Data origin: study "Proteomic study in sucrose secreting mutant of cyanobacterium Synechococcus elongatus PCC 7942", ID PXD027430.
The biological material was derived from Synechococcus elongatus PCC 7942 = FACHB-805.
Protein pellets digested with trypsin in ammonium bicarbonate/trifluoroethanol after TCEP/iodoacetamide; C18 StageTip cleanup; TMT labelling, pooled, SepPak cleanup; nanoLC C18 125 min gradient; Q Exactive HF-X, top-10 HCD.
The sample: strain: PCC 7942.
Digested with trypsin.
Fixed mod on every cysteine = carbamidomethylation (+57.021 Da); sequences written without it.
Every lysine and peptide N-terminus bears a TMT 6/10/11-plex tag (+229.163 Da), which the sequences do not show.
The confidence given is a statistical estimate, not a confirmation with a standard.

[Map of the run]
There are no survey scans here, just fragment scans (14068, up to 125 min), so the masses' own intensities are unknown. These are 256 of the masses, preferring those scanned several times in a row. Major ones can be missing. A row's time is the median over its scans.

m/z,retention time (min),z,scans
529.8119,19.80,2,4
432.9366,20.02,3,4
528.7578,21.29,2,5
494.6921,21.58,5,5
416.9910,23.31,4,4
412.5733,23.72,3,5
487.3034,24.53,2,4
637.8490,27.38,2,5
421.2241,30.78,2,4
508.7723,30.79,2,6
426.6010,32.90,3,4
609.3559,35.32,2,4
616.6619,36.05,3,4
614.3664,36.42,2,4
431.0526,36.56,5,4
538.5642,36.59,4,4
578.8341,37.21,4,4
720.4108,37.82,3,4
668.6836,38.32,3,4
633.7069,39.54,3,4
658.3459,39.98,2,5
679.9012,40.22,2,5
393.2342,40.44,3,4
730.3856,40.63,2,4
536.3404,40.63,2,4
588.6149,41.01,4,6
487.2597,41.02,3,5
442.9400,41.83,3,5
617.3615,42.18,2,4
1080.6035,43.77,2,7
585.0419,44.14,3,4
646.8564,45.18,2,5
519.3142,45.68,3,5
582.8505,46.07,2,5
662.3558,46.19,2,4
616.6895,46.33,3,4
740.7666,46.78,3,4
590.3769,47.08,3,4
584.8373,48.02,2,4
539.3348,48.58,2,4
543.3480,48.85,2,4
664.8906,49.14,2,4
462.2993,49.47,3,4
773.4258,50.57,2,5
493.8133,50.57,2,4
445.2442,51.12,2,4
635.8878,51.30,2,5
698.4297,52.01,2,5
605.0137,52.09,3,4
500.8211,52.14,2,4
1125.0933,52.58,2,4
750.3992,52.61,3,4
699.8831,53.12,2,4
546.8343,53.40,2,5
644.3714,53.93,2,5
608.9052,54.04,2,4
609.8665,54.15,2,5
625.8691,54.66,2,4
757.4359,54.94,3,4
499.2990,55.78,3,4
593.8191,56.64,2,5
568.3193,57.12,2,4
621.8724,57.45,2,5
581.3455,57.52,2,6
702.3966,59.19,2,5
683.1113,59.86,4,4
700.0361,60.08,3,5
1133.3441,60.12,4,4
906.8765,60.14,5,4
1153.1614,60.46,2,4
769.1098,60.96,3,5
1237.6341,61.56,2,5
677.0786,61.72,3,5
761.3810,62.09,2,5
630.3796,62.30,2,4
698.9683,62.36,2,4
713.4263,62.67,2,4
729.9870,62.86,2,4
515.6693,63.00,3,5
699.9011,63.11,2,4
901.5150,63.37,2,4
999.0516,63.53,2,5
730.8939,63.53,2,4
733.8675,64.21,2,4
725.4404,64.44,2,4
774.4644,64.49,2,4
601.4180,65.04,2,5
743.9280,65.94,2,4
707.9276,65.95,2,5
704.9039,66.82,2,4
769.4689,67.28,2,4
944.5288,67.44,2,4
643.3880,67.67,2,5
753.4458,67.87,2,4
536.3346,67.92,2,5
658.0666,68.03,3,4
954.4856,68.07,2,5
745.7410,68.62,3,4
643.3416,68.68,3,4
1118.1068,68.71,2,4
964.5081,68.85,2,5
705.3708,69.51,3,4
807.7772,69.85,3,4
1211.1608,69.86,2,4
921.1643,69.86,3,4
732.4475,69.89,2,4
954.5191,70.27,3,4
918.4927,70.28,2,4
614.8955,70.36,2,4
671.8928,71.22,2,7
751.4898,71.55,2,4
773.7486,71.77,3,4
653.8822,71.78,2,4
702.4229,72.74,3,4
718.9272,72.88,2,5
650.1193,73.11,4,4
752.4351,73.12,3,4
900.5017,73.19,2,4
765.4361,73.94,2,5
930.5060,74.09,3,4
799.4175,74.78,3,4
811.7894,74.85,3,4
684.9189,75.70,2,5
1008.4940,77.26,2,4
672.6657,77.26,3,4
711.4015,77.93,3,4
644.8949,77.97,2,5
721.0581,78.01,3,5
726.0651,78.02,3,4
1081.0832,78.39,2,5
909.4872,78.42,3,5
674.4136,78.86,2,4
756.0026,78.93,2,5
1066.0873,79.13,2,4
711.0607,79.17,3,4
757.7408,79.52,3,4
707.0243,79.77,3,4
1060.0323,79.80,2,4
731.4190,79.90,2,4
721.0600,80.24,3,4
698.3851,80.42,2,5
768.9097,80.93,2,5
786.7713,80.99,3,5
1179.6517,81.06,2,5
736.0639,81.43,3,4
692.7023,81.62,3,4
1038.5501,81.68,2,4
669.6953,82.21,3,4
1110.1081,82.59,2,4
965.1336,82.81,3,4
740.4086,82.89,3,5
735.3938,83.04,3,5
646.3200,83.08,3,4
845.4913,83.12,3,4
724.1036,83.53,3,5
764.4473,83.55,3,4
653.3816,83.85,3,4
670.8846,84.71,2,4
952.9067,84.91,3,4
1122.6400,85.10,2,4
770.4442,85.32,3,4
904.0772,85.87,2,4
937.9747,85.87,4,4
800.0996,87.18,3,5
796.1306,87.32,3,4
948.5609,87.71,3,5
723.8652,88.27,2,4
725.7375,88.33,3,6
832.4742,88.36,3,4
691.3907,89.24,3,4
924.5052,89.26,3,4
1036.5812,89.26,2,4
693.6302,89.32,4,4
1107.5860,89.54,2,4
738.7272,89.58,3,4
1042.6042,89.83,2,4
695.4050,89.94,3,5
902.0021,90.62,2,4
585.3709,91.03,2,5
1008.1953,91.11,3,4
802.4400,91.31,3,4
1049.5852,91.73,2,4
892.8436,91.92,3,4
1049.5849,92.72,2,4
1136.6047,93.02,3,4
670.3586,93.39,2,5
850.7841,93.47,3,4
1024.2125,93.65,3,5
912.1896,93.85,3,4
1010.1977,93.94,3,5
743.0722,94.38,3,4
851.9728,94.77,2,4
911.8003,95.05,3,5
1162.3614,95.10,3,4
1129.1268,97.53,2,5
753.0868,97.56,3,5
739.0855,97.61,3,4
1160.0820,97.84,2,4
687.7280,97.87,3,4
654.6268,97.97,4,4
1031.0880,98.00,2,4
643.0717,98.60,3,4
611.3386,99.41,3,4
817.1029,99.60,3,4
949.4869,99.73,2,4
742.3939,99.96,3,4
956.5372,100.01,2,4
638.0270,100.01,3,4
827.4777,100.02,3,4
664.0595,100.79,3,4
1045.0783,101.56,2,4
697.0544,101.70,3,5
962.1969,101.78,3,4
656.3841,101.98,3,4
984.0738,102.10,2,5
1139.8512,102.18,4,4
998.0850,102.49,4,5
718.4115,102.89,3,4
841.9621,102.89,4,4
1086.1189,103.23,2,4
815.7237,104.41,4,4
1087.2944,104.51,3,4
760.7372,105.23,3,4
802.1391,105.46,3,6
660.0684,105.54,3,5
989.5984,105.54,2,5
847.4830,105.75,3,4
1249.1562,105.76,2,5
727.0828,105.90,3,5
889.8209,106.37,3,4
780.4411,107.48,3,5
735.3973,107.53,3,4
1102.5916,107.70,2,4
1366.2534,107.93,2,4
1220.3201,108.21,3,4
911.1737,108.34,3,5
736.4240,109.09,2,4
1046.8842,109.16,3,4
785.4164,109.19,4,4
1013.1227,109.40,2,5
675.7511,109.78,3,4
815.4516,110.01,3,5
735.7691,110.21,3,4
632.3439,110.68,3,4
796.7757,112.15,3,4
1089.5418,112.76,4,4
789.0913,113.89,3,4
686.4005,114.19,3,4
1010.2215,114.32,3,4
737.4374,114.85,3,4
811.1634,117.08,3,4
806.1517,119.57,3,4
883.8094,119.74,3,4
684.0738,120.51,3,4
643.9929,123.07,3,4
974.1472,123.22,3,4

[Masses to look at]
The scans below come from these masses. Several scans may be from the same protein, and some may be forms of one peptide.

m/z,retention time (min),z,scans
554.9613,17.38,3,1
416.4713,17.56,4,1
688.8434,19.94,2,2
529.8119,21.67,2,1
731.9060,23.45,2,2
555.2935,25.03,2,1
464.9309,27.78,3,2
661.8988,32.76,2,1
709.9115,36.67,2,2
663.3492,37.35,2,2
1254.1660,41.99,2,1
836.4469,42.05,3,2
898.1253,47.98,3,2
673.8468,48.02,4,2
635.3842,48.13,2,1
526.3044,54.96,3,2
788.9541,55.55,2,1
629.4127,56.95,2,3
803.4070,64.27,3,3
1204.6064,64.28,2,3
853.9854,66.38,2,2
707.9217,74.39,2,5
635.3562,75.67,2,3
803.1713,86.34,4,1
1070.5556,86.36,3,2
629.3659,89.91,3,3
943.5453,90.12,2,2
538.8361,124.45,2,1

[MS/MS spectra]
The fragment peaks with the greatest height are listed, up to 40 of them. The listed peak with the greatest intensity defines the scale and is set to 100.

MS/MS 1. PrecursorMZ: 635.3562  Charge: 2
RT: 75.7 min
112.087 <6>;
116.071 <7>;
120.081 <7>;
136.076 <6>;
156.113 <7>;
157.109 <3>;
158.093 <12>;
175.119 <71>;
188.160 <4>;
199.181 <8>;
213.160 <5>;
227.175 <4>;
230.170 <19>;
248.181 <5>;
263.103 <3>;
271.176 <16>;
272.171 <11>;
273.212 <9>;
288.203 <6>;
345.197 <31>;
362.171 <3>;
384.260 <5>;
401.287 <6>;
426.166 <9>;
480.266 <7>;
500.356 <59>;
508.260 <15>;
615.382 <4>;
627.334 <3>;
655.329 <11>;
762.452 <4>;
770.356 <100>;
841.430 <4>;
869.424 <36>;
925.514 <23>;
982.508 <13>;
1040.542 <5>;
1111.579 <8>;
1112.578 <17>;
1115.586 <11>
First choice: DYFDVLIR
Assignment confidence: 0.99
Close rivals: nothing close
Source protein: Phycobiliprotein ApcE (apcE, P28035)
Marked peaks:
y(1)	175.119
y(2)	288.203
y(3)	401.287
y(4)	500.356
y(5)	615.382
y(6)	762.452
y(7)	925.514
b(1)	345.197
b(2)	508.260
b(3)	655.329
b(4)	770.356
b(5)	869.424
b(6)	982.508
y(1)-H2O	157.109
y(1)-NH3	158.093
y(2)-NH3	271.176
y(3)-NH3	384.260
a(2)	480.266
a(3)	627.334
a(5)	841.430
LI-CO internal	199.181
VL internal	213.160
LI internal	227.175
FD internal	263.103
FDV internal	362.171
YFD internal	426.166
immonium R-NH3	112.087
immonium F	120.081
immonium Y	136.076
tag ion	230.170

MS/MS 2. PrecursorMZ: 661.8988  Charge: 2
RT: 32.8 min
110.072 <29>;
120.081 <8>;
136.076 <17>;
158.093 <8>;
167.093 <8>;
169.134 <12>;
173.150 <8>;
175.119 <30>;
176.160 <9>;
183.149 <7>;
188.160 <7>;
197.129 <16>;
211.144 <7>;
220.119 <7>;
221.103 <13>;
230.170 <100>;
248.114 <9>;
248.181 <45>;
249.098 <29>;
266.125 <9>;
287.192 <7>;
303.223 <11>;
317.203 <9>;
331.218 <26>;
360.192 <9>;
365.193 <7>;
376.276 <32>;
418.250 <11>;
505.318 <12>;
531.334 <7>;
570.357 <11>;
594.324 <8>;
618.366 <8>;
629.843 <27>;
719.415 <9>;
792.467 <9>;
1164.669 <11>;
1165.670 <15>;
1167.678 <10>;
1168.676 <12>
First choice: STLSTVEK
Assignment confidence: 0.99
Close rivals: nothing close
Source protein: Phycobiliprotein ApcE (apcE, P28035)
Marked peaks:
y(1)	376.276
y(2)	505.318
y(5)	792.467
b(1)	317.203
b(2)	418.250
b(3)	531.334
b(4)	618.366
b(5)	719.415
tag ion	230.170

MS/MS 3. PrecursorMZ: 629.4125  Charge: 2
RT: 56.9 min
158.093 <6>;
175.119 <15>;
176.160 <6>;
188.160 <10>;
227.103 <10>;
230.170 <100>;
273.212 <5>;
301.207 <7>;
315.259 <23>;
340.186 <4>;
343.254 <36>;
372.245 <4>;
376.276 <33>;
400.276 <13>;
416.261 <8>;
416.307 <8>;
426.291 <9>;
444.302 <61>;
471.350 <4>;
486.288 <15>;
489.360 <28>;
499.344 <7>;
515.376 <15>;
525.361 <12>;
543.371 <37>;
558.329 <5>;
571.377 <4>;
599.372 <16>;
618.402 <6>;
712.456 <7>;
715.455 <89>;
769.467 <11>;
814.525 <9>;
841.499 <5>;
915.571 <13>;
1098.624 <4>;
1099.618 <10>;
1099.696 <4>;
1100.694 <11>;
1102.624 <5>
First choice: LTVPEIK
Assignment confidence: 0.99
Close rivals: nothing close
Source protein: Phycobiliprotein ApcE (apcE, P28035)
Marked peaks:
y(1)	376.276
y(2)	489.360
y(3)	618.402
y(4)	715.455
y(5)	814.525
y(6)	915.571
b(1)	343.254
b(2)	444.302
b(3)	543.371
b(5)	769.467
y(2)-H2O	471.350
b(2)-H2O	426.291
b(3)-H2O	525.361
a(1)	315.259
a(2)	416.307
a(3)	515.376
PE internal	227.103
PEI internal	340.186
tag ion	230.170
Another precursor seems to contribute: AANLLEQLR, 2+, precursor 628.88. Ions: y(1) 175.119, b(2) 372.245, y(3) 416.261, b(3) 486.288, b(4) 599.372, b(5) 712.456, b(6) 841.499

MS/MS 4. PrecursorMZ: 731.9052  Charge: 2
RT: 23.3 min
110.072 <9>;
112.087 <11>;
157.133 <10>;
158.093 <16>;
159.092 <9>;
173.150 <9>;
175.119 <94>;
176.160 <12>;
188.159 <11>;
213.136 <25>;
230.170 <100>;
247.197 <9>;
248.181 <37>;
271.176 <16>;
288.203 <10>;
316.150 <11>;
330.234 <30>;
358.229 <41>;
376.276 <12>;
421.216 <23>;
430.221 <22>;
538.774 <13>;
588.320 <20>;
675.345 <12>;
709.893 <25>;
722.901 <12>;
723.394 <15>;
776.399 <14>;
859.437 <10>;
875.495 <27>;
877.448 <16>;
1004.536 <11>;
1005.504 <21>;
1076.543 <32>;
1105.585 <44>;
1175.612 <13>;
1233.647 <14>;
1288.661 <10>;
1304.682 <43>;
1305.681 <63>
First choice: QTESTTQAVIR
Assignment confidence: 0.99
Close rivals: nothing close
Source protein: Phycobiliprotein ApcE (apcE, P28035)
Marked peaks:
y(1)	175.119
y(2)	288.203
y(8)	875.495
y(9)	1004.536
y(10)	1105.585
b(1)	358.229
b(3)	588.320
b(4)	675.345
b(5)	776.399
b(6)	877.448
b(7)	1005.504
b(8)	1076.543
b(9)	1175.612
y(1)-NH3	158.093
y(2)-NH3	271.176
b(6)-H2O	859.437
a(1)	330.234
p-H2O 2+	722.901
p-NH3 2+	723.394
immonium R-NH3	112.087
tag ion	230.170

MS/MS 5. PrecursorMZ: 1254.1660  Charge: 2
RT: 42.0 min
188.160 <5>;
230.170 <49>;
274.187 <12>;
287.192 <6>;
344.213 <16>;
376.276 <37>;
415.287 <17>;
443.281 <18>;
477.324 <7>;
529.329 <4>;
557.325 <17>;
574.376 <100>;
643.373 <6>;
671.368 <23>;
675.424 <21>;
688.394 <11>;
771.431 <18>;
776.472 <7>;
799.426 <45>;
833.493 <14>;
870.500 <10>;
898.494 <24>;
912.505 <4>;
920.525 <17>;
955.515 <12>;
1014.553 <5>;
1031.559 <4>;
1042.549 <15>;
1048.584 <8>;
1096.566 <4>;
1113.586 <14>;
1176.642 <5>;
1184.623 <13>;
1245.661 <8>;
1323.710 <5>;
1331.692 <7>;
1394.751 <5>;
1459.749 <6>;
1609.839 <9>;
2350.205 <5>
First choice: GGVNNQVGSAAFQQSGTTPTK
Assignment confidence: 0.99
Close rivals: nothing close
Source protein: Phycobiliprotein ApcE (apcE, P28035)
Marked peaks:
y(1)	376.276
y(2)	477.324
y(3)	574.376
y(4)	675.424
y(5)	776.472
y(6)	833.493
y(7)	920.525
y(8)	1048.584
y(9)	1176.642
y(10)	1323.710
y(11)	1394.751
y(14)	1609.839
b(1)	287.192
b(2)	344.213
b(3)	443.281
b(4)	557.325
b(5)	671.368
b(6)	799.426
b(7)	898.494
b(8)	955.515
b(9)	1042.549
b(10)	1113.586
b(11)	1184.623
b(12)	1331.692
b(13)	1459.749
y(8)-NH3	1031.559
b(10)-NH3	1096.566
a(3)	415.287
a(4)	529.329
a(5)	643.373
a(6)	771.431
a(7)	870.500
a(9)	1014.553
p-NH3 2+	1245.661
tag ion	230.170

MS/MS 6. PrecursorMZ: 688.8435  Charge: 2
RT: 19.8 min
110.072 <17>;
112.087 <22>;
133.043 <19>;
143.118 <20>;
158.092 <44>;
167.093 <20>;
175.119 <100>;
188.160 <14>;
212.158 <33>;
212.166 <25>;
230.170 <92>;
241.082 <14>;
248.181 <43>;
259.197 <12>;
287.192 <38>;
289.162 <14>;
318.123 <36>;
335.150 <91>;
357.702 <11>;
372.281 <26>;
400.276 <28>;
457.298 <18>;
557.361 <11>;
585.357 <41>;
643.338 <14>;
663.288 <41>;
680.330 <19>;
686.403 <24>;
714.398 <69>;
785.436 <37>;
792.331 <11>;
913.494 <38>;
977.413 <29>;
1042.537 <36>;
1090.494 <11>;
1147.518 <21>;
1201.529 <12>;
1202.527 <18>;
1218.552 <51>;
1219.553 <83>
First choice: GLGQEAQECR
Assignment confidence: 0.99
Close rivals: nothing close
Source protein: Phycobiliprotein ApcE (apcE, P28035)
Marked peaks:
y(1)	175.119
y(2)	335.150
y(5)	663.288
y(6)	792.331
y(8)	977.413
y(9)	1090.494
b(1)	287.192
b(2)	400.276
b(3)	457.298
b(4)	585.357
b(5)	714.398
b(6)	785.436
b(7)	913.494
b(8)	1042.537
y(1)-NH3	158.092
y(2)-NH3	318.123
a(1)	259.197
a(2)	372.281
a(4)	557.361
a(5)	686.403
p-NH3 2+	680.330
immonium R-NH3	112.087
immonium C(cam)	133.043
tag ion	230.170

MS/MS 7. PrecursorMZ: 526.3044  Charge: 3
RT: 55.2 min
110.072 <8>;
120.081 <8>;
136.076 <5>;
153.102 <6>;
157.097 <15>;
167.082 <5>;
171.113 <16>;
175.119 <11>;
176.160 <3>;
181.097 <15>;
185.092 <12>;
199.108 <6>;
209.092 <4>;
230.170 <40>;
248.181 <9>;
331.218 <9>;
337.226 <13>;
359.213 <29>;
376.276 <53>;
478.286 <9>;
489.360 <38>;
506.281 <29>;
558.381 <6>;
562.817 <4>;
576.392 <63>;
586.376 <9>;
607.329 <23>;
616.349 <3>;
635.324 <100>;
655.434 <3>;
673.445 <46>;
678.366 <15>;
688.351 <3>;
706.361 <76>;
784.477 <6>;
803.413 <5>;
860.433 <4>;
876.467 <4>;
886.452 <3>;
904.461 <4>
First choice: EFEAPTPSLK
Assignment confidence: 0.99
Close rivals: nothing close
Source protein: Phycobiliprotein ApcE (apcE, P28035)
Marked peaks:
y(1)	376.276
y(2)	489.360
y(3)	576.392
y(4)	673.445
y(4) 2+	337.226
b(1)	359.213
b(2)	506.281
b(3)	635.324
b(4)	706.361
b(5)	803.413
b(6)	904.461
y(3)-H2O	558.381
y(4)-H2O	655.434
b(4)-H2O	688.351
b(6)-H2O	886.452
a(1)	331.218
a(2)	478.286
a(3)	607.329
a(4)	678.366
a(6)	876.467
PS-CO internal	157.097
PS-H2O internal	167.082
PT-CO internal	171.113
PT-H2O internal	181.097
PS internal	185.092
PT internal	199.108
immonium F	120.081
tag ion	230.170

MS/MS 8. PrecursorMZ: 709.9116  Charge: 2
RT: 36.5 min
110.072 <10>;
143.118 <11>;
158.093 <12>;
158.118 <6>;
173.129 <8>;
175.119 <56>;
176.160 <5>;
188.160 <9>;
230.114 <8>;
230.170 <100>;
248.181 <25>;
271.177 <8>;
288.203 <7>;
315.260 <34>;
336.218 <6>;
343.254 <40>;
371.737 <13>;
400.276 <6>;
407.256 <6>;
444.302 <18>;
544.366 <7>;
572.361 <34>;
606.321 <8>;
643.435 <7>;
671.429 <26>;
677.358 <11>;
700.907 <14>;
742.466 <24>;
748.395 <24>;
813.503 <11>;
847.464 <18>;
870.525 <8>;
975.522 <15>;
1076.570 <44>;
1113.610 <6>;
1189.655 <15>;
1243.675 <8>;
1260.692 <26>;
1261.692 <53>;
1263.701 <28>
First choice: LTQVAAGSSSIR
Assignment confidence: 0.99
Close rivals: nothing close
Source protein: Phycobiliprotein ApcE (apcE, P28035)
Marked peaks:
y(1)	175.119
y(2)	288.203
y(6)	606.321
y(7)	677.358
y(8)	748.395
y(9)	847.464
y(10)	975.522
y(11)	1076.570
b(1)	343.254
b(2)	444.302
b(3)	572.361
b(4)	671.429
b(5)	742.466
b(6)	813.503
b(7)	870.525
y(1)-NH3	158.093
y(2)-NH3	271.177
b(10)-H2O	1113.610
a(1)	315.260
a(3)	544.366
a(4)	643.435
p-H2O 2+	700.907
TQ internal	230.114
tag ion	230.170

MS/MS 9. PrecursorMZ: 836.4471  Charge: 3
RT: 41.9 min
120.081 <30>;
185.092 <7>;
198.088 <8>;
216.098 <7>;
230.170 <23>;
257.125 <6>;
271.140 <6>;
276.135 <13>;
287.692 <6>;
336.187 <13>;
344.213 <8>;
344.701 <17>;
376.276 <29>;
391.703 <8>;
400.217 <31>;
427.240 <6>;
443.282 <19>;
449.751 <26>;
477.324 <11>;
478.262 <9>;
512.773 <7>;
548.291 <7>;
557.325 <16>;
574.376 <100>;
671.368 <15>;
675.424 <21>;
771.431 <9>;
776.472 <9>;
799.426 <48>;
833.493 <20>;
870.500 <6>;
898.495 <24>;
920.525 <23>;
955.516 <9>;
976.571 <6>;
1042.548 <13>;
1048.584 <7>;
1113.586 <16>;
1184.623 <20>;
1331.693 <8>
The same neutral mass as scan 5, at another charge and at about the same time. Shared peaks include scan 5's y(1), y(2), y(3), y(4), y(5), y(6), y(7) and y(8).
First choice: GGVNNQVGSAAFQQSGTTPTK
Assignment confidence: 0.99
Close rivals: nothing close
Source protein: Phycobiliprotein ApcE (apcE, P28035)
Marked peaks:
y(1)	376.276
y(2)	477.324
y(3)	574.376
y(3) 2+	287.692
y(4)	675.424
y(5)	776.472
y(6)	833.493
y(7)	920.525
y(8)	1048.584
b(2)	344.213
b(3)	443.282
b(4)	557.325
b(5)	671.368
b(6)	799.426
b(7)	898.495
b(8)	955.516
b(9)	1042.548
b(10)	1113.586
b(11)	1184.623
b(12)	1331.693
a(6)	771.431
a(7)	870.500
QS-H2O internal	198.088
QS internal	216.098
QQ internal	257.125
GVN internal	271.140
FQ internal	276.135
immonium F	120.081
tag ion	230.170

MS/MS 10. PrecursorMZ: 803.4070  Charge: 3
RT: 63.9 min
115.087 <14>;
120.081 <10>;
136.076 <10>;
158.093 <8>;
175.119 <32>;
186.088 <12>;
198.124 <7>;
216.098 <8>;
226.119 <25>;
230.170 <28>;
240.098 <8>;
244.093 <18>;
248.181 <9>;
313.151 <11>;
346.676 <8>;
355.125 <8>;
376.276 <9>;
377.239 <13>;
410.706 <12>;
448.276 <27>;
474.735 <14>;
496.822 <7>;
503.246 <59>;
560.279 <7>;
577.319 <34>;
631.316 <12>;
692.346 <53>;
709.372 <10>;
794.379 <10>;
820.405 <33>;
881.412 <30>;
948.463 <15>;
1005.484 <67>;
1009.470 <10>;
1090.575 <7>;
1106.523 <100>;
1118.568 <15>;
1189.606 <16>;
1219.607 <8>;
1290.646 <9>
First choice: FAEDQQGLALPQSYANAAER
Assignment confidence: 0.99
Close rivals: nothing close
Source protein: Phycobiliprotein ApcE (apcE, P28035)
Marked peaks:
y(1)	175.119
y(5)	560.279
y(6)	631.316
y(7)	794.379
y(8)	881.412
y(9)	1009.470
y(10)	1106.523
y(11)	1219.607
y(12)	1290.646
b(1)	377.239
b(2)	448.276
b(3)	577.319
b(4)	692.346
b(5)	820.405
b(6)	948.463
b(7)	1005.484
b(8)	1118.568
b(9)	1189.606
y(1)-NH3	158.093
a(8)	1090.575
QG internal	186.088
PQ-CO internal	198.124
QS internal	216.098
PQ internal	226.119
DQ internal	244.093
PQS internal	313.151
immonium F	120.081
immonium Y	136.076
tag ion	230.170

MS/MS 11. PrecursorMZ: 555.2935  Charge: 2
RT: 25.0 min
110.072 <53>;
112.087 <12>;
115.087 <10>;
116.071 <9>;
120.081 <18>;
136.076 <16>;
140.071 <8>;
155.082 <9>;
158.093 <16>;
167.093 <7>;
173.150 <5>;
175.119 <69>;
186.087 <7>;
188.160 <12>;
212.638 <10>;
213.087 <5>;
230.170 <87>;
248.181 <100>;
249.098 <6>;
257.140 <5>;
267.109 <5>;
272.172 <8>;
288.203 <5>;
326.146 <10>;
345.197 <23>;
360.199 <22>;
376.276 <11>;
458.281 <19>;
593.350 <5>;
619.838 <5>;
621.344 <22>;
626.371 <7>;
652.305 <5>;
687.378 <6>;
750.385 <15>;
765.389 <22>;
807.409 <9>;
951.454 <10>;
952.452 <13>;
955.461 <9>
First choice: DLYEGQR
Assignment confidence: 0.99
Close rivals: nothing close
Source protein: Phycobiliprotein ApcE (apcE, P28035)
Marked peaks:
y(1)	175.119
y(3)	360.199
y(5)	652.305
y(6)	765.389
b(1)	345.197
b(2)	458.281
b(3)	621.344
b(4)	750.385
b(5)	807.409
y(1)-NH3	158.093
a(3)	593.350
immonium R-NH3	112.087
immonium Y	136.076
tag ion	230.170

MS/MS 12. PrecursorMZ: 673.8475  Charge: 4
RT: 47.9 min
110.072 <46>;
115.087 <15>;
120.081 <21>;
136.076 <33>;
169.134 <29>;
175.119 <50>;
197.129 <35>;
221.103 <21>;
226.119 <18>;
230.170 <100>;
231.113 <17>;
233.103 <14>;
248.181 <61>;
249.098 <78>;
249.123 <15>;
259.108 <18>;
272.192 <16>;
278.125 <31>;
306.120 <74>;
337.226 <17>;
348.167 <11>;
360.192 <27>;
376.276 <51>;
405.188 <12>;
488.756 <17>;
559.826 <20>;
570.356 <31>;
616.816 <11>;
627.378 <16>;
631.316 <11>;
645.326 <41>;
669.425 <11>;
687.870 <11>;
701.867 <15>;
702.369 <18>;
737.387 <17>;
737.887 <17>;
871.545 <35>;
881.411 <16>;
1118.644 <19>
Against scan 10, this peptide measures about 284.16 Da heavier. Shared peaks include that scan's y(1), y(6) and y(8).
First choice: QRFAEDQQGLALPQSYANAAER
Assignment confidence: 0.90
Close rivals: nothing close
Source protein: Phycobiliprotein ApcE (apcE, P28035)
Marked peaks:
y(1)	175.119
y(6)	631.316
y(8)	881.411
y(13) 2+	702.369
b(6) 2+	488.756
b(8) 2+	616.816
b(9) 2+	645.326
b(10) 2+	701.867
b(11) 2+	737.387
immonium F	120.081
immonium Y	136.076
tag ion	230.170
b(11) 2+ 13C	737.887

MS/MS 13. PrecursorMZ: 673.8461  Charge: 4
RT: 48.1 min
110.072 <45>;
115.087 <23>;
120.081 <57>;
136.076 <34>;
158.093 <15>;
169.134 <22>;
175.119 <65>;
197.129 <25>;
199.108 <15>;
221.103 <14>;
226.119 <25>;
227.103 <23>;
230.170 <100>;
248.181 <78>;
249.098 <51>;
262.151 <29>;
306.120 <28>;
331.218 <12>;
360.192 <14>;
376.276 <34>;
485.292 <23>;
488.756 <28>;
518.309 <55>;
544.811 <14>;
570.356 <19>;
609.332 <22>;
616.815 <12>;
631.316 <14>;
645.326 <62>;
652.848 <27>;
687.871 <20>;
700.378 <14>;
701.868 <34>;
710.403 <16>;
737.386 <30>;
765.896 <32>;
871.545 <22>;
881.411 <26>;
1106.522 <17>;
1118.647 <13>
Same precursor as scan 12 and at about the same time. Recurring here: scan 12's b(6) 2+, b(8) 2+, b(9) 2+, b(10) 2+, b(11) 2+, y(1), y(6) and y(8).
First choice: QRFAEDQQGLALPQSYANAAER
Assignment confidence: 0.90
Close rivals: nothing close
Source protein: Phycobiliprotein ApcE (apcE, P28035)
Marked peaks:
y(1)	175.119
y(6)	631.316
y(8)	881.411
y(10)	1106.522
b(6) 2+	488.756
b(8) 2+	616.815
b(9) 2+	645.326
b(10) 2+	701.868
b(11) 2+	737.386
y(1)-NH3	158.093
immonium F	120.081
immonium Y	136.076
tag ion	230.170

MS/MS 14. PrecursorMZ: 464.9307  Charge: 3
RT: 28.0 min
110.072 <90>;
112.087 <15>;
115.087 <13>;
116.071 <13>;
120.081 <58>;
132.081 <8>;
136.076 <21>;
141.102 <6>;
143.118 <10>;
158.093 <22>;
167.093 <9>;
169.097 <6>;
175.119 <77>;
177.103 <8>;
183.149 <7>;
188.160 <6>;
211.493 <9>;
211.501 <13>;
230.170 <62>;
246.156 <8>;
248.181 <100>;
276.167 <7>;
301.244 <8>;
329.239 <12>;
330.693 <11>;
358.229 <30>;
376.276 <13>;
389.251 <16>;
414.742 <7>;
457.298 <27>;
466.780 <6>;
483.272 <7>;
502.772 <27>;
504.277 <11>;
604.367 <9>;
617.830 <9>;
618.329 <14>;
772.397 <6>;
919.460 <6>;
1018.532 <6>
First choice: QVFERDITR
Assignment confidence: 0.99
Close rivals: nothing close
Source protein: Phycobiliprotein ApcE (apcE, P28035)
Marked peaks:
y(1)	175.119
y(2)	276.167
y(3)	389.251
y(4)	504.277
y(5) 2+	330.693
b(1)	358.229
b(2)	457.298
b(3)	604.367
b(6) 2+	502.772
y(1)-NH3	158.093
y(6)-NH3	772.397
y(7)-NH3	919.460
y(8)-NH3	1018.532
immonium R-NH3	112.087
immonium F	120.081
tag ion	230.170

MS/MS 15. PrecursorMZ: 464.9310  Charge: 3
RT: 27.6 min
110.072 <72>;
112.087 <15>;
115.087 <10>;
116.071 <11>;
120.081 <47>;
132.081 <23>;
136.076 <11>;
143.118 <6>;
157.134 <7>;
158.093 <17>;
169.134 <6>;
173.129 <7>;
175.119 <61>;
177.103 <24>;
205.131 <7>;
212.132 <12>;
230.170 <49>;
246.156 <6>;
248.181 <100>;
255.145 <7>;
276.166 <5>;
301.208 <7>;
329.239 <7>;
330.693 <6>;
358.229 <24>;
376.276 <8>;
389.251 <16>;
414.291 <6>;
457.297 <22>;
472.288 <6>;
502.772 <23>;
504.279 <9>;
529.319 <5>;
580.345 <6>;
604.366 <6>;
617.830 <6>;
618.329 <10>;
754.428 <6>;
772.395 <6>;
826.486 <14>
Same precursor as scan 14 and at about the same time. Recurring here: scan 14's b(2), b(3), b(6) 2+, y(1), y(2), y(3), y(4) and y(5) 2+.
First choice: QVFERDITR
Assignment confidence: 0.99
Close rivals: nothing close
Source protein: Phycobiliprotein ApcE (apcE, P28035)
Marked peaks:
y(1)	175.119
y(2)	276.166
y(3)	389.251
y(4)	504.279
y(5) 2+	330.693
b(1)	358.229
b(2)	457.297
b(3)	604.366
b(6) 2+	502.772
y(1)-NH3	158.093
y(6)-NH3	772.395
immonium R-NH3	112.087
immonium F	120.081
tag ion	230.170

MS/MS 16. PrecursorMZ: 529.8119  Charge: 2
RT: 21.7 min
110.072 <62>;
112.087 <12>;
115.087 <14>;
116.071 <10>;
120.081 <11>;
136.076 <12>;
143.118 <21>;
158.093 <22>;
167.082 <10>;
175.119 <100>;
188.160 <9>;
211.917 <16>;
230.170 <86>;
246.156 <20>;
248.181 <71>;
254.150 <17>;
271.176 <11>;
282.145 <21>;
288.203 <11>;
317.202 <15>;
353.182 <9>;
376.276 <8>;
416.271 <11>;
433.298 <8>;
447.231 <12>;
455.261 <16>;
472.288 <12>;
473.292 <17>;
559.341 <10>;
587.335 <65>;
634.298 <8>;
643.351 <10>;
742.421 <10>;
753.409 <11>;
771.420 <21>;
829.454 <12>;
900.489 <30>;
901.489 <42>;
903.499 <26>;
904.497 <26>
First choice: SVGNPSIR
Assignment confidence: 0.99
Close rivals: nothing close
Source protein: Phycobiliprotein ApcE (apcE, P28035)
Marked peaks:
y(1)	175.119
y(2)	288.203
y(4)	472.288
y(6)	643.351
y(7)	742.421
b(1)	317.202
b(2)	416.271
b(3)	473.292
b(4)	587.335
b(6)	771.420
y(1)-NH3	158.093
y(2)-NH3	271.176
y(4)-NH3	455.261
b(6)-H2O	753.409
a(4)	559.341
immonium R-NH3	112.087
tag ion	230.170

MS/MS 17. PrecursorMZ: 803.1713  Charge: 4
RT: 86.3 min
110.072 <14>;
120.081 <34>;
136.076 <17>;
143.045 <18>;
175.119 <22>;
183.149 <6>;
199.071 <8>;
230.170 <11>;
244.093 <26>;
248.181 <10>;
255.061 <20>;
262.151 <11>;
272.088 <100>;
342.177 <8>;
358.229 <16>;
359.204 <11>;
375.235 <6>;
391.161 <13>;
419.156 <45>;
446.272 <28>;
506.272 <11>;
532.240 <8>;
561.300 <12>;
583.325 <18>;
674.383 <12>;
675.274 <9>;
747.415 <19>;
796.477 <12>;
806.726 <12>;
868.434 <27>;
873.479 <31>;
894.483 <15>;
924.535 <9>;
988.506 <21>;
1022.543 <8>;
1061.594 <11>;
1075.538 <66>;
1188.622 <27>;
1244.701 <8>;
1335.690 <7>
First choice: QPLLDQHPYGAGNDPLEIQFGAIFPSR
Assignment confidence: 0.90
Close rivals: nothing close
Source protein: Phycobiliprotein ApcE (apcE, P28035)
Marked peaks:
y(1)	175.119
y(2)	262.151
y(3)	359.204
y(4)	506.272
y(7)	747.415
y(8)	894.483
y(9)	1022.543
b(1)	358.229
b(5)	796.477
b(6)	924.535
b(7)	1061.594
b(14) 2+	868.434
y(3)-NH3	342.177
immonium H	110.072
immonium F	120.081
immonium Y	136.076
tag ion	230.170

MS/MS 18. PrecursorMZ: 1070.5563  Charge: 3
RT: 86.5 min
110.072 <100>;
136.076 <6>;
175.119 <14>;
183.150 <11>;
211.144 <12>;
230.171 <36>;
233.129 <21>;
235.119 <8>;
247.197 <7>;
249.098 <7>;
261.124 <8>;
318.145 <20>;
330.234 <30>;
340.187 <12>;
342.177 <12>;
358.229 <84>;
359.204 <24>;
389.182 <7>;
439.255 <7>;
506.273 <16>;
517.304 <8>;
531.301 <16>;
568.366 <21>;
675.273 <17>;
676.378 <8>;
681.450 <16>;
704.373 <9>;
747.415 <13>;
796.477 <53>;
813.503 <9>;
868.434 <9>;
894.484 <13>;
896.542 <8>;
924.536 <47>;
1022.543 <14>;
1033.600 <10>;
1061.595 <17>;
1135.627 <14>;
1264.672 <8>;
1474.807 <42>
Same neutral mass as scan 17, at another charge and at about the same time. Shared peaks include scan 17's b(7), b(14) 2+, y(1), y(3), y(4), y(7), y(8) and y(9).
First choice: QPLLDQHPYGAGNDPLEIQFGAIFPSR
Assignment confidence: 0.99
Close rivals: nothing close
Source protein: Phycobiliprotein ApcE (apcE, P28035)
Marked peaks:
y(1)	175.119
y(3)	359.204
y(4)	506.273
y(7)	747.415
y(8)	894.484
y(9)	1022.543
y(10)	1135.627
y(11)	1264.672
y(13)	1474.807
b(1)	358.229
b(3)	568.366
b(4)	681.450
b(5)	796.477
b(6)	924.536
b(7)	1061.595
b(7) 2+	531.301
b(14) 2+	868.434
y(3)-NH3	342.177
a(1)	330.234
a(6)	896.542
a(7)	1033.600
PL-CO internal	183.150
PL internal	211.144
PY-CO internal	233.129
HP internal	235.119
PY internal	261.124
PYG internal	318.145
PLE internal	340.187
PYGA internal	389.182
PLLD internal	439.255
PLLDQH internal	704.373
immonium H	110.072
immonium Y	136.076
tag ion	230.171

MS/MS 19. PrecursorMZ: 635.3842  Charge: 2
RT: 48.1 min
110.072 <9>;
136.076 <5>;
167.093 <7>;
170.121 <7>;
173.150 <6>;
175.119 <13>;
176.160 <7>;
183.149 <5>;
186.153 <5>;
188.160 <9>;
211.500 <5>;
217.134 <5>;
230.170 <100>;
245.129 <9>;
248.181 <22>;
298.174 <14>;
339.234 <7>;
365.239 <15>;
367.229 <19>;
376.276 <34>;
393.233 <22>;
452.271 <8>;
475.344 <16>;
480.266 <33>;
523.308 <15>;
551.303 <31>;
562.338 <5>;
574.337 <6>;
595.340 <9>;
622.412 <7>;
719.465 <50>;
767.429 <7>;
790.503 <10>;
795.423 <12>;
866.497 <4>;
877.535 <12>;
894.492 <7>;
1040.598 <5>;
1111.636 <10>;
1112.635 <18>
First choice: YSAPFVK
Assignment confidence: 0.99
Close rivals: nothing close
Source protein: Phycobiliprotein ApcE (apcE, P28035)
Marked peaks:
y(1)	376.276
y(2)	475.344
y(3)	622.412
y(4)	719.465
y(5)	790.503
y(6)	877.535
b(1)	393.233
b(2)	480.266
b(3)	551.303
b(5)	795.423
b(6)	894.492
a(1)	365.239
a(2)	452.271
a(3)	523.308
a(5)	767.429
a(6)	866.497
PF-CO internal	217.134
PF internal	245.129
immonium Y	136.076
tag ion	230.170

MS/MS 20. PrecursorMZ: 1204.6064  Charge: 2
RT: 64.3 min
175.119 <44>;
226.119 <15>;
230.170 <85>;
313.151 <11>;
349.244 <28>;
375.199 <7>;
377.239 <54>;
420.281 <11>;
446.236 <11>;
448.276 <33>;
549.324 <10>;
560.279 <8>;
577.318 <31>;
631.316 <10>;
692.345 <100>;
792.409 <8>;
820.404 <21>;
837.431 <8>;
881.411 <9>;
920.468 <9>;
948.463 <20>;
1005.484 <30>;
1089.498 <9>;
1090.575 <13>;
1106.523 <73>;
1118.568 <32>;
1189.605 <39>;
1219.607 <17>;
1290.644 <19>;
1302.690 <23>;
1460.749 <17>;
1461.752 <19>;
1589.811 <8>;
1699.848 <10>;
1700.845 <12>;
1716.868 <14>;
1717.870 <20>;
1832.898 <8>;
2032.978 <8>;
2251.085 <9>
Same neutral mass as scan 10, at another charge and at about the same time. Shared peaks include scan 10's b(9), y(1), y(5), y(6), y(8), y(10), y(11) and y(12).
First choice: FAEDQQGLALPQSYANAAER
Assignment confidence: 0.99
Close rivals: nothing close
Source protein: Phycobiliprotein ApcE (apcE, P28035)
Marked peaks:
y(1)	175.119
y(3)	375.199
y(4)	446.236
y(5)	560.279
y(6)	631.316
y(8)	881.411
y(10)	1106.523
y(11)	1219.607
y(12)	1290.644
y(14)	1460.749
y(16)	1716.868
b(1)	377.239
b(2)	448.276
b(3)	577.318
b(4)	692.345
b(5)	820.404
b(6)	948.463
b(7)	1005.484
b(8)	1118.568
b(9)	1189.605
b(10)	1302.690
y(10)-NH3	1089.498
y(16)-NH3	1699.848
a(1)	349.244
a(2)	420.281
a(3)	549.324
a(5)	792.409
a(6)	920.468
a(8)	1090.575
PQ internal	226.119
PQS internal	313.151
tag ion	230.170
y(14) 13C	1461.752
y(16)-NH3 13C	1700.845
y(16) 13C	1717.870

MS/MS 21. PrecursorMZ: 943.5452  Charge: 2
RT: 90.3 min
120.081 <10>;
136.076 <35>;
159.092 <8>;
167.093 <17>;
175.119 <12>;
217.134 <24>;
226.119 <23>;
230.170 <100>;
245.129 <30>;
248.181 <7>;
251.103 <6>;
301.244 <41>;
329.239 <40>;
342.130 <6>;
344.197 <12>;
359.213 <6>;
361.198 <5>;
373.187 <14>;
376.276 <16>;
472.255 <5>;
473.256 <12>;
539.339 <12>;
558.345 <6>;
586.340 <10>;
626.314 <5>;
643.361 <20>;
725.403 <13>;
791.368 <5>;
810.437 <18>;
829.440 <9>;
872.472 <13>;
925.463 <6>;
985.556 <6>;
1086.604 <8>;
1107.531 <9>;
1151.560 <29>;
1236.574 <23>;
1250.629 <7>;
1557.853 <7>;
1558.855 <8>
First choice: VPQFVTLFGEYK
Assignment confidence: 0.99
Close rivals: nothing close
Source protein: Phycobiliprotein ApcE (apcE, P28035)
Marked peaks:
y(1)	376.276
y(2)	539.339
y(4)	725.403
y(5)	872.472
y(6)	985.556
y(7)	1086.604
y(11)	1557.853
b(1)	329.239
a(1)	301.244
PQF internal	373.187
PQFV internal	472.255
immonium F	120.081
immonium Y	136.076
tag ion	230.170
y(11) 13C	1558.855

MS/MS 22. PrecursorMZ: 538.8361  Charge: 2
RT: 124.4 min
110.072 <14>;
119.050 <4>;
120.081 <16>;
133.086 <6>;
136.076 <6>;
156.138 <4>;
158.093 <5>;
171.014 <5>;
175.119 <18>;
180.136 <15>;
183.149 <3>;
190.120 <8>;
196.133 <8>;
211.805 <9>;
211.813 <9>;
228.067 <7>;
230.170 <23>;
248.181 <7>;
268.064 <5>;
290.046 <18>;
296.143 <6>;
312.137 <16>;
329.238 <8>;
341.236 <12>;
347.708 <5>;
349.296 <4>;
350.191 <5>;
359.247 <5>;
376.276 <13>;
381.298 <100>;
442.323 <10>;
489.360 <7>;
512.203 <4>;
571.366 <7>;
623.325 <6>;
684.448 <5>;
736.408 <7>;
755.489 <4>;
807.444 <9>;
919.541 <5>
First choice: VIELAFR
Assignment confidence: 0.99
Close rivals: nothing close
Source protein: Phycobiliprotein ApcE (apcE, P28035)
Marked peaks:
y(1)	175.119
b(1)	329.238
b(2)	442.323
b(3)	571.366
b(4)	684.448
b(5)	755.489
y(1)-NH3	158.093
immonium F	120.081
tag ion	230.170

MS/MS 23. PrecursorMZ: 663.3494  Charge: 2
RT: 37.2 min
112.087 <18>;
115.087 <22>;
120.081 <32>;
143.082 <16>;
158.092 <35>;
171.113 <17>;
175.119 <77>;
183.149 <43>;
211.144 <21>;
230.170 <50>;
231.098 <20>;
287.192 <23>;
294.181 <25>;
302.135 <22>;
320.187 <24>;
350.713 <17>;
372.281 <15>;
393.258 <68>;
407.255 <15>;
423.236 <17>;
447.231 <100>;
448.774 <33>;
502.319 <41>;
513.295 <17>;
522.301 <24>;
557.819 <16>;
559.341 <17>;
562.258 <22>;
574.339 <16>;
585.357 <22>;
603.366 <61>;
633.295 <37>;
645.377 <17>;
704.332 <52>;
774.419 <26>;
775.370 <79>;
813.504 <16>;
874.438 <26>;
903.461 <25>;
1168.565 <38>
First choice: GISSAEEFTR
Assignment confidence: 0.99
Close rivals: nothing close
Source protein: Phycobiliprotein ApcE (apcE, P28035)
Marked peaks:
y(1)	175.119
y(3)	423.236
b(1)	287.192
b(4)	574.339
b(5)	645.377
b(6)	774.419
b(7)	903.461
y(1)-NH3	158.092
a(2)	372.281
immonium R-NH3	112.087
immonium F	120.081
tag ion	230.170

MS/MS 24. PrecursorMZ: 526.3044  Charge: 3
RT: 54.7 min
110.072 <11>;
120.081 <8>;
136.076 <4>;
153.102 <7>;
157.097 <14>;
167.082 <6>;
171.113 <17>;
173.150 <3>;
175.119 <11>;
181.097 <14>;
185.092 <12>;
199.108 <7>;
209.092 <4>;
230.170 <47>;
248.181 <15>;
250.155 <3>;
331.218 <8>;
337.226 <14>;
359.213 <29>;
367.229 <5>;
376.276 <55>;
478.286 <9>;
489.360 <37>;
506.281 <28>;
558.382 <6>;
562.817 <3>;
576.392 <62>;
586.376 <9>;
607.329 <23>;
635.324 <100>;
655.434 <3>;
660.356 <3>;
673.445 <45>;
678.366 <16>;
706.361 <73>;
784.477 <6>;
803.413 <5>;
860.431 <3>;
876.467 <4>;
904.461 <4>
The same precursor as scan 7 and at about the same time. Shared peaks include scan 7's b(4), b(5), b(6), y(1), y(2), y(3), y(4) and y(4) 2+.
First choice: EFEAPTPSLK
Assignment confidence: 0.99
Close rivals: nothing close
Source protein: Phycobiliprotein ApcE (apcE, P28035)
Marked peaks:
y(1)	376.276
y(2)	489.360
y(3)	576.392
y(4)	673.445
y(4) 2+	337.226
b(1)	359.213
b(2)	506.281
b(3)	635.324
b(4)	706.361
b(5)	803.413
b(6)	904.461
y(3)-H2O	558.382
y(4)-H2O	655.434
a(1)	331.218
a(2)	478.286
a(3)	607.329
a(4)	678.366
a(6)	876.467
PS-CO internal	157.097
PS-H2O internal	167.082
PT-CO internal	171.113
PT-H2O internal	181.097
PS internal	185.092
PT internal	199.108
immonium F	120.081
tag ion	230.170

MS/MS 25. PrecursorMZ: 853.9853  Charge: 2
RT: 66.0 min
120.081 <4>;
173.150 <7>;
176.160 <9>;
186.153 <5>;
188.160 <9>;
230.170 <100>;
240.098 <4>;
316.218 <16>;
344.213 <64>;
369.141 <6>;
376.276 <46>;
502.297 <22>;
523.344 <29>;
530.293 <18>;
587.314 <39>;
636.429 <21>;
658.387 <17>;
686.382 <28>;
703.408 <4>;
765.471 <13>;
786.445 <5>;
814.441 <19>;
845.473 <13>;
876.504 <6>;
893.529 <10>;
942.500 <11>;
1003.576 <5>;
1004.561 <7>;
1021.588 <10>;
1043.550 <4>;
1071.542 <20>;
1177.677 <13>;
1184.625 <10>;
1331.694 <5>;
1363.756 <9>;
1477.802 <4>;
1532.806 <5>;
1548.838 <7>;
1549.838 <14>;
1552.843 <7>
First choice: NWGVQQELFK
Assignment confidence: 0.99
Close rivals: nothing close
Source protein: Phycobiliprotein ApcE (apcE, P28035)
Marked peaks:
y(1)	376.276
y(2)	523.344
y(3)	636.429
y(4)	765.471
y(5)	893.529
y(6)	1021.588
y(8)	1177.677
y(9)	1363.756
b(1)	344.213
b(2)	530.293
b(3)	587.314
b(4)	686.382
b(5)	814.441
b(6)	942.500
b(7)	1071.542
b(8)	1184.625
b(9)	1331.694
y(5)-NH3	876.504
y(6)-H2O	1003.576
y(6)-NH3	1004.561
a(1)	316.218
a(2)	502.297
a(4)	658.387
a(5)	786.445
a(7)	1043.550
p-NH3 2+	845.473
immonium F	120.081
tag ion	230.170

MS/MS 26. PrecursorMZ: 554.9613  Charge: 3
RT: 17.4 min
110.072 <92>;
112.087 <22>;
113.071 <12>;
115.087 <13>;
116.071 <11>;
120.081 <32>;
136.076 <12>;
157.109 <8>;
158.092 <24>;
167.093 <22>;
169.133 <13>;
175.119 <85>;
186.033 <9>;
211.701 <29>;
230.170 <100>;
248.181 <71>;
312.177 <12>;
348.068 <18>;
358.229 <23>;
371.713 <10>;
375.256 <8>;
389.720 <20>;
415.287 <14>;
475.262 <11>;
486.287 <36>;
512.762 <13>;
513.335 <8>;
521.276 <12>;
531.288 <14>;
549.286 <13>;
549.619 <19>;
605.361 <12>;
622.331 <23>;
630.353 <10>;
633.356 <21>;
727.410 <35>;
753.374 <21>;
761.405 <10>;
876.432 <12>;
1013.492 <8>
First choice: QQFHDRFVNSR
Assignment confidence: 0.99
Close rivals: nothing close
Source protein: Phycobiliprotein ApcE (apcE, P28035)
Marked peaks:
y(1)	175.119
y(4)	475.262
y(5)	622.331
y(6) 2+	389.720
b(1)	358.229
b(2)	486.287
b(3)	633.356
b(6) 2+	521.276
y(1)-H2O	157.109
y(1)-NH3	158.092
y(6)-NH3	761.405
y(7)-NH3	876.432
y(8)-NH3	1013.492
b(6)-NH3 2+	512.762
a(3)	605.361
p-NH3 3+	549.286
immonium H	110.072
immonium R-NH3	112.087
immonium F	120.081
tag ion	230.170
p-NH3 3+ 13C	549.619

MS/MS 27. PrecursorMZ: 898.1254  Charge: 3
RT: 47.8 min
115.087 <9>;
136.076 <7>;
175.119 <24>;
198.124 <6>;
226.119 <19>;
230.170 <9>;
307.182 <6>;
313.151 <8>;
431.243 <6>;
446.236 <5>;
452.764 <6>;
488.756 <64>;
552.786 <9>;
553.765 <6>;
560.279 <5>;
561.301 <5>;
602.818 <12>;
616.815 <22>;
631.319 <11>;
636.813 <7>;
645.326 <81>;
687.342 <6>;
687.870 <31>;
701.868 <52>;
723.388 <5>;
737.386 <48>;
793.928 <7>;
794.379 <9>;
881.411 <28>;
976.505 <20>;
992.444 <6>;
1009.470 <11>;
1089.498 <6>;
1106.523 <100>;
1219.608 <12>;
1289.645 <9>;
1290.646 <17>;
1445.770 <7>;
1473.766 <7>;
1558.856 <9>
The same neutral mass as scan 13, in a different charge state and at about the same time. The peaks in common include scan 13's b(8) 2+, b(9) 2+, b(10) 2+, b(11) 2+, y(1), y(6), y(8) and y(10).
First choice: QRFAEDQQGLALPQSYANAAER
Assignment confidence: 0.98
Close rivals: nothing close
Source protein: Phycobiliprotein ApcE (apcE, P28035)
Marked peaks:
y(1)	175.119
y(4)	446.236
y(5)	560.279
y(6)	631.319
y(7)	794.379
y(8)	881.411
y(9)	1009.470
y(10)	1106.523
y(10) 2+	553.765
y(11)	1219.608
y(12)	1290.646
b(5) 2+	431.243
b(6)	976.505
b(6) 2+	488.756
b(7) 2+	552.786
b(8) 2+	616.815
b(9)	1289.645
b(9) 2+	645.326
b(10) 2+	701.868
b(11)	1473.766
b(11) 2+	737.386
b(12) 2+	793.928
y(9)-NH3	992.444
y(10)-NH3	1089.498
b(9)-NH3 2+	636.813
a(11)	1445.770
PQ-CO internal	198.124
PQ internal	226.119
PQS internal	313.151
immonium Y	136.076
tag ion	230.170

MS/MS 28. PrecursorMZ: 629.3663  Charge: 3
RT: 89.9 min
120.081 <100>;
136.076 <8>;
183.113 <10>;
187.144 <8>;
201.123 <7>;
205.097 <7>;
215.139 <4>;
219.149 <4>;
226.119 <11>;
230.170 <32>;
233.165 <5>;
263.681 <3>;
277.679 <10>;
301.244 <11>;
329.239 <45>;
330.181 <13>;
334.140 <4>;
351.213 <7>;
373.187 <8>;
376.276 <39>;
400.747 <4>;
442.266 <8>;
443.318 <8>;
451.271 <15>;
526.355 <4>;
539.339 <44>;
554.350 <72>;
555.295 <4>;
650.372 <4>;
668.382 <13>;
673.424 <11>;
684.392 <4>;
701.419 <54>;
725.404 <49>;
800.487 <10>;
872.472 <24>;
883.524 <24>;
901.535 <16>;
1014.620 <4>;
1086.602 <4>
Same neutral mass as scan 21, in a different charge state and at about the same time. Recurring here: scan 21's b(1), y(1), y(2), y(4), y(5) and y(7).
First choice: VPQFVTLFGEYK
Assignment confidence: 0.99
Close rivals: nothing close
Source protein: Phycobiliprotein ApcE (apcE, P28035)
Marked peaks:
y(1)	376.276
y(2)	539.339
y(3)	668.382
y(4)	725.404
y(5)	872.472
y(7)	1086.602
b(1)	329.239
b(3)	554.350
b(4)	701.419
b(5)	800.487
b(6)	901.535
b(7)	1014.620
y(3)-H2O	650.372
b(4)-NH3	684.392
b(6)-H2O	883.524
a(1)	301.244
a(3)	526.355
a(4)	673.424
VT-H2O internal	183.113
TL-CO internal	187.144
VT internal	201.123
FG internal	205.097
TL internal	215.139
PQ internal	226.119
FGE internal	334.140
PQF internal	373.187
immonium F	120.081
immonium Y	136.076
tag ion	230.170

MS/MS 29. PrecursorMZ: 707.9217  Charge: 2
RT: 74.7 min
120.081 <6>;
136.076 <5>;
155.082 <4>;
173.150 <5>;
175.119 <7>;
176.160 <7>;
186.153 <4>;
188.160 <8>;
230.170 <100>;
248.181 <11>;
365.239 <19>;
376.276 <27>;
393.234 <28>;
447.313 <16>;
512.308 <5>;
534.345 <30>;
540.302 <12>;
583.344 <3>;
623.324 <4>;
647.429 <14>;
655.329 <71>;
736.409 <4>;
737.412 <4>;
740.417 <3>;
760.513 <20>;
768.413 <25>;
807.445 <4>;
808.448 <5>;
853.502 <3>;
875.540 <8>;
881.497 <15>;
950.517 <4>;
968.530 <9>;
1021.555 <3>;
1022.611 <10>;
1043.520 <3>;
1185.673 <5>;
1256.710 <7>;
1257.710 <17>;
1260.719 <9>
First choice: YFDLLSAK
Assignment confidence: 0.99
Close rivals: nothing close
Source protein: Phycobiliprotein ApcE (apcE, P28035)
Marked peaks:
y(1)	376.276
y(2)	447.313
y(3)	534.345
y(4)	647.429
y(5)	760.513
y(6)	875.540
y(7)	1022.611
b(1)	393.234
b(2)	540.302
b(3)	655.329
b(4)	768.413
b(5)	881.497
b(6)	968.530
b(6)-H2O	950.517
b(7)-H2O	1021.555
a(1)	365.239
a(2)	512.308
a(4)	740.417
a(5)	853.502
immonium F	120.081
immonium Y	136.076
tag ion	230.170

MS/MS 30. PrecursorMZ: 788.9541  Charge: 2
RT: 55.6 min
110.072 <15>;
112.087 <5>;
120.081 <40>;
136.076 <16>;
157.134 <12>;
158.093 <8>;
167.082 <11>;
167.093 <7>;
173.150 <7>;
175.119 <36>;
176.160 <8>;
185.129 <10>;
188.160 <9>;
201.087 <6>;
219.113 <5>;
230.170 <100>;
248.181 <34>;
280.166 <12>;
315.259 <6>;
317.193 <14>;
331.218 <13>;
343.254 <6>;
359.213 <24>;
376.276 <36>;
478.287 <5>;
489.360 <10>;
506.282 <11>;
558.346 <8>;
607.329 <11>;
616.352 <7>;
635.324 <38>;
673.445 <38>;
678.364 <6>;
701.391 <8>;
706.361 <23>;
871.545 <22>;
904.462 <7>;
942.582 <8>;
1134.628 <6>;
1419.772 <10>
Same neutral mass as scan 7, in a different charge state and at about the same time. Recurring here: that scan's b(1), b(2), b(3), b(4), b(6), y(1), y(2) and y(4).
First choice: EFEAPTPSLK
Assignment confidence: 0.99
Close rivals: nothing close
Source protein: Phycobiliprotein ApcE (apcE, P28035)
Marked peaks:
y(1)	376.276
y(2)	489.360
y(4)	673.445
y(6)	871.545
y(7)	942.582
b(1)	359.213
b(2)	506.282
b(3)	635.324
b(4)	706.361
b(6)	904.462
a(1)	331.218
a(2)	478.287
a(3)	607.329
a(4)	678.364
EA internal	201.087
immonium F	120.081
tag ion	230.170

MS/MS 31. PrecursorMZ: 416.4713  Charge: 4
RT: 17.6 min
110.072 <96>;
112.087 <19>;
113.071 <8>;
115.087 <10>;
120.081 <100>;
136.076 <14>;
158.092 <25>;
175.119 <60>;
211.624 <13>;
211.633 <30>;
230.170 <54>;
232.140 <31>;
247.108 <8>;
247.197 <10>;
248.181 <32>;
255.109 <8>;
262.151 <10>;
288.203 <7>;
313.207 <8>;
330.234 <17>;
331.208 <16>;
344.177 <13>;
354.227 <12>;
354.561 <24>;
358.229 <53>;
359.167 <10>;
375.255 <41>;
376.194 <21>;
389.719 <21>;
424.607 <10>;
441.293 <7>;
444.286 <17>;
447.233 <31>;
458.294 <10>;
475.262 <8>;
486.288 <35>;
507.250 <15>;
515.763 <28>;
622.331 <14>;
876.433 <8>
The same neutral mass as scan 26, at another charge and at about the same time. The peaks in common include that scan's b(1), b(2), y(1), y(4), y(5) and y(6) 2+.
First choice: QQFHDRFVNSR
Assignment confidence: 0.99
Close rivals: nothing close
Source protein: Phycobiliprotein ApcE (apcE, P28035)
Marked peaks:
y(1)	175.119
y(2)	262.151
y(3)	376.194
y(4)	475.262
y(5)	622.331
y(6) 2+	389.719
y(7) 2+	447.233
y(8) 2+	515.763
y(8) 3+	344.177
b(1)	358.229
b(2)	486.288
y(1)-NH3	158.092
y(3)-NH3	359.167
y(7)-NH3	876.433
y(8)-NH3 2+	507.250
a(1)	330.234
a(2)	458.294
immonium H	110.072
immonium R-NH3	112.087
immonium F	120.081
tag ion	230.170

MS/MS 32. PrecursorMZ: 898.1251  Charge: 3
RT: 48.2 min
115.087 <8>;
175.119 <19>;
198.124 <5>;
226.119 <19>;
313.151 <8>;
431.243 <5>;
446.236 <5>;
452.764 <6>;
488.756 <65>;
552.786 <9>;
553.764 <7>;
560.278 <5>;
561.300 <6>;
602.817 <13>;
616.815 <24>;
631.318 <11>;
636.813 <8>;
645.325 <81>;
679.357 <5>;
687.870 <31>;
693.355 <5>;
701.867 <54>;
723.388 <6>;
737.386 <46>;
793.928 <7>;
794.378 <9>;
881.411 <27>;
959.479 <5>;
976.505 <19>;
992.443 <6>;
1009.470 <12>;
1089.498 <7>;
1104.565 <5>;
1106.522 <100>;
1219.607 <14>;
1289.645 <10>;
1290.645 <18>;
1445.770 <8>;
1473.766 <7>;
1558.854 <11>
The same precursor as scan 27 and at about the same time. Shared peaks include that scan's y(6), y(7), y(8), y(9), y(10), y(10) 2+, y(11) and y(12).
First choice: QRFAEDQQGLALPQSYANAAER
Assignment confidence: 0.98
Close rivals: nothing close
Source protein: Phycobiliprotein ApcE (apcE, P28035)
Marked peaks:
y(1)	175.119
y(4)	446.236
y(5)	560.278
y(6)	631.318
y(7)	794.378
y(8)	881.411
y(9)	1009.470
y(10)	1106.522
y(10) 2+	553.764
y(11)	1219.607
y(12)	1290.645
b(5) 2+	431.243
b(6)	976.505
b(6) 2+	488.756
b(7)	1104.565
b(7) 2+	552.786
b(8) 2+	616.815
b(9)	1289.645
b(9) 2+	645.325
b(10) 2+	701.867
b(11)	1473.766
b(11) 2+	737.386
b(12) 2+	793.928
y(9)-NH3	992.443
y(10)-NH3	1089.498
b(6)-NH3	959.479
b(9)-NH3 2+	636.813
b(10)-NH3 2+	693.355
a(11)	1445.770
PQ-CO internal	198.124
PQ internal	226.119
PQS internal	313.151

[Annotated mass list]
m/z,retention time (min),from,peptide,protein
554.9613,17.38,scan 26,QQFHDRFVNSR,apcE
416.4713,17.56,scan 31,QQFHDRFVNSR,apcE
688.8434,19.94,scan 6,GLGQEAQECR,apcE
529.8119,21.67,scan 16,SVGNPSIR,apcE
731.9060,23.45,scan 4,QTESTTQAVIR,apcE
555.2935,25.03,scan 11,DLYEGQR,apcE
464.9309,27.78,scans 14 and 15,QVFERDITR,apcE
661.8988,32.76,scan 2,STLSTVEK,apcE
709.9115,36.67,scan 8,LTQVAAGSSSIR,apcE
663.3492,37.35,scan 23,GISSAEEFTR,apcE
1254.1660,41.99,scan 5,GGVNNQVGSAAFQQSGTTPTK,apcE
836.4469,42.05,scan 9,GGVNNQVGSAAFQQSGTTPTK,apcE
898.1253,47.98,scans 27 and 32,QRFAEDQQGLALPQSYANAAER,apcE
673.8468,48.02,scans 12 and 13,QRFAEDQQGLALPQSYANAAER,apcE
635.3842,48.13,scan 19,YSAPFVK,apcE
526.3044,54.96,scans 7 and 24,EFEAPTPSLK,apcE
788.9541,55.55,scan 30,EFEAPTPSLK,apcE
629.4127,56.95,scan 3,LTVPEIK,apcE
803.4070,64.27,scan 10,FAEDQQGLALPQSYANAAER,apcE
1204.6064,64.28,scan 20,FAEDQQGLALPQSYANAAER,apcE
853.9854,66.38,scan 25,NWGVQQELFK,apcE
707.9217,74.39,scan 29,YFDLLSAK,apcE
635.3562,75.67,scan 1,DYFDVLIR,apcE
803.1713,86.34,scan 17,QPLLDQHPYGAGNDPLEIQFGAIFPSR,apcE
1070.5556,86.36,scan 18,QPLLDQHPYGAGNDPLEIQFGAIFPSR,apcE
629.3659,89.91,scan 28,VPQFVTLFGEYK,apcE
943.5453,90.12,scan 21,VPQFVTLFGEYK,apcE
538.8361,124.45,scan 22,VIELAFR,apcE

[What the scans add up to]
- Scans 1, 2, 3, 4, 5, 6, 7, 8, 9, 10, 11, 12, 13, 14, 15, 16, 17, 18, 19, 20, 21, 22, 23, 24, 25, 26, 27, 28, 29, 30, 31 and 32: 21 peptides of Phycobiliprotein ApcE (apcE, P28035). These scans cover residues 228-245, 248-269, 277-284, 294-302, 337-354, 360-377, 406-471, 494-514, 518-529, 532-550 and 560-573 of its 705 residues.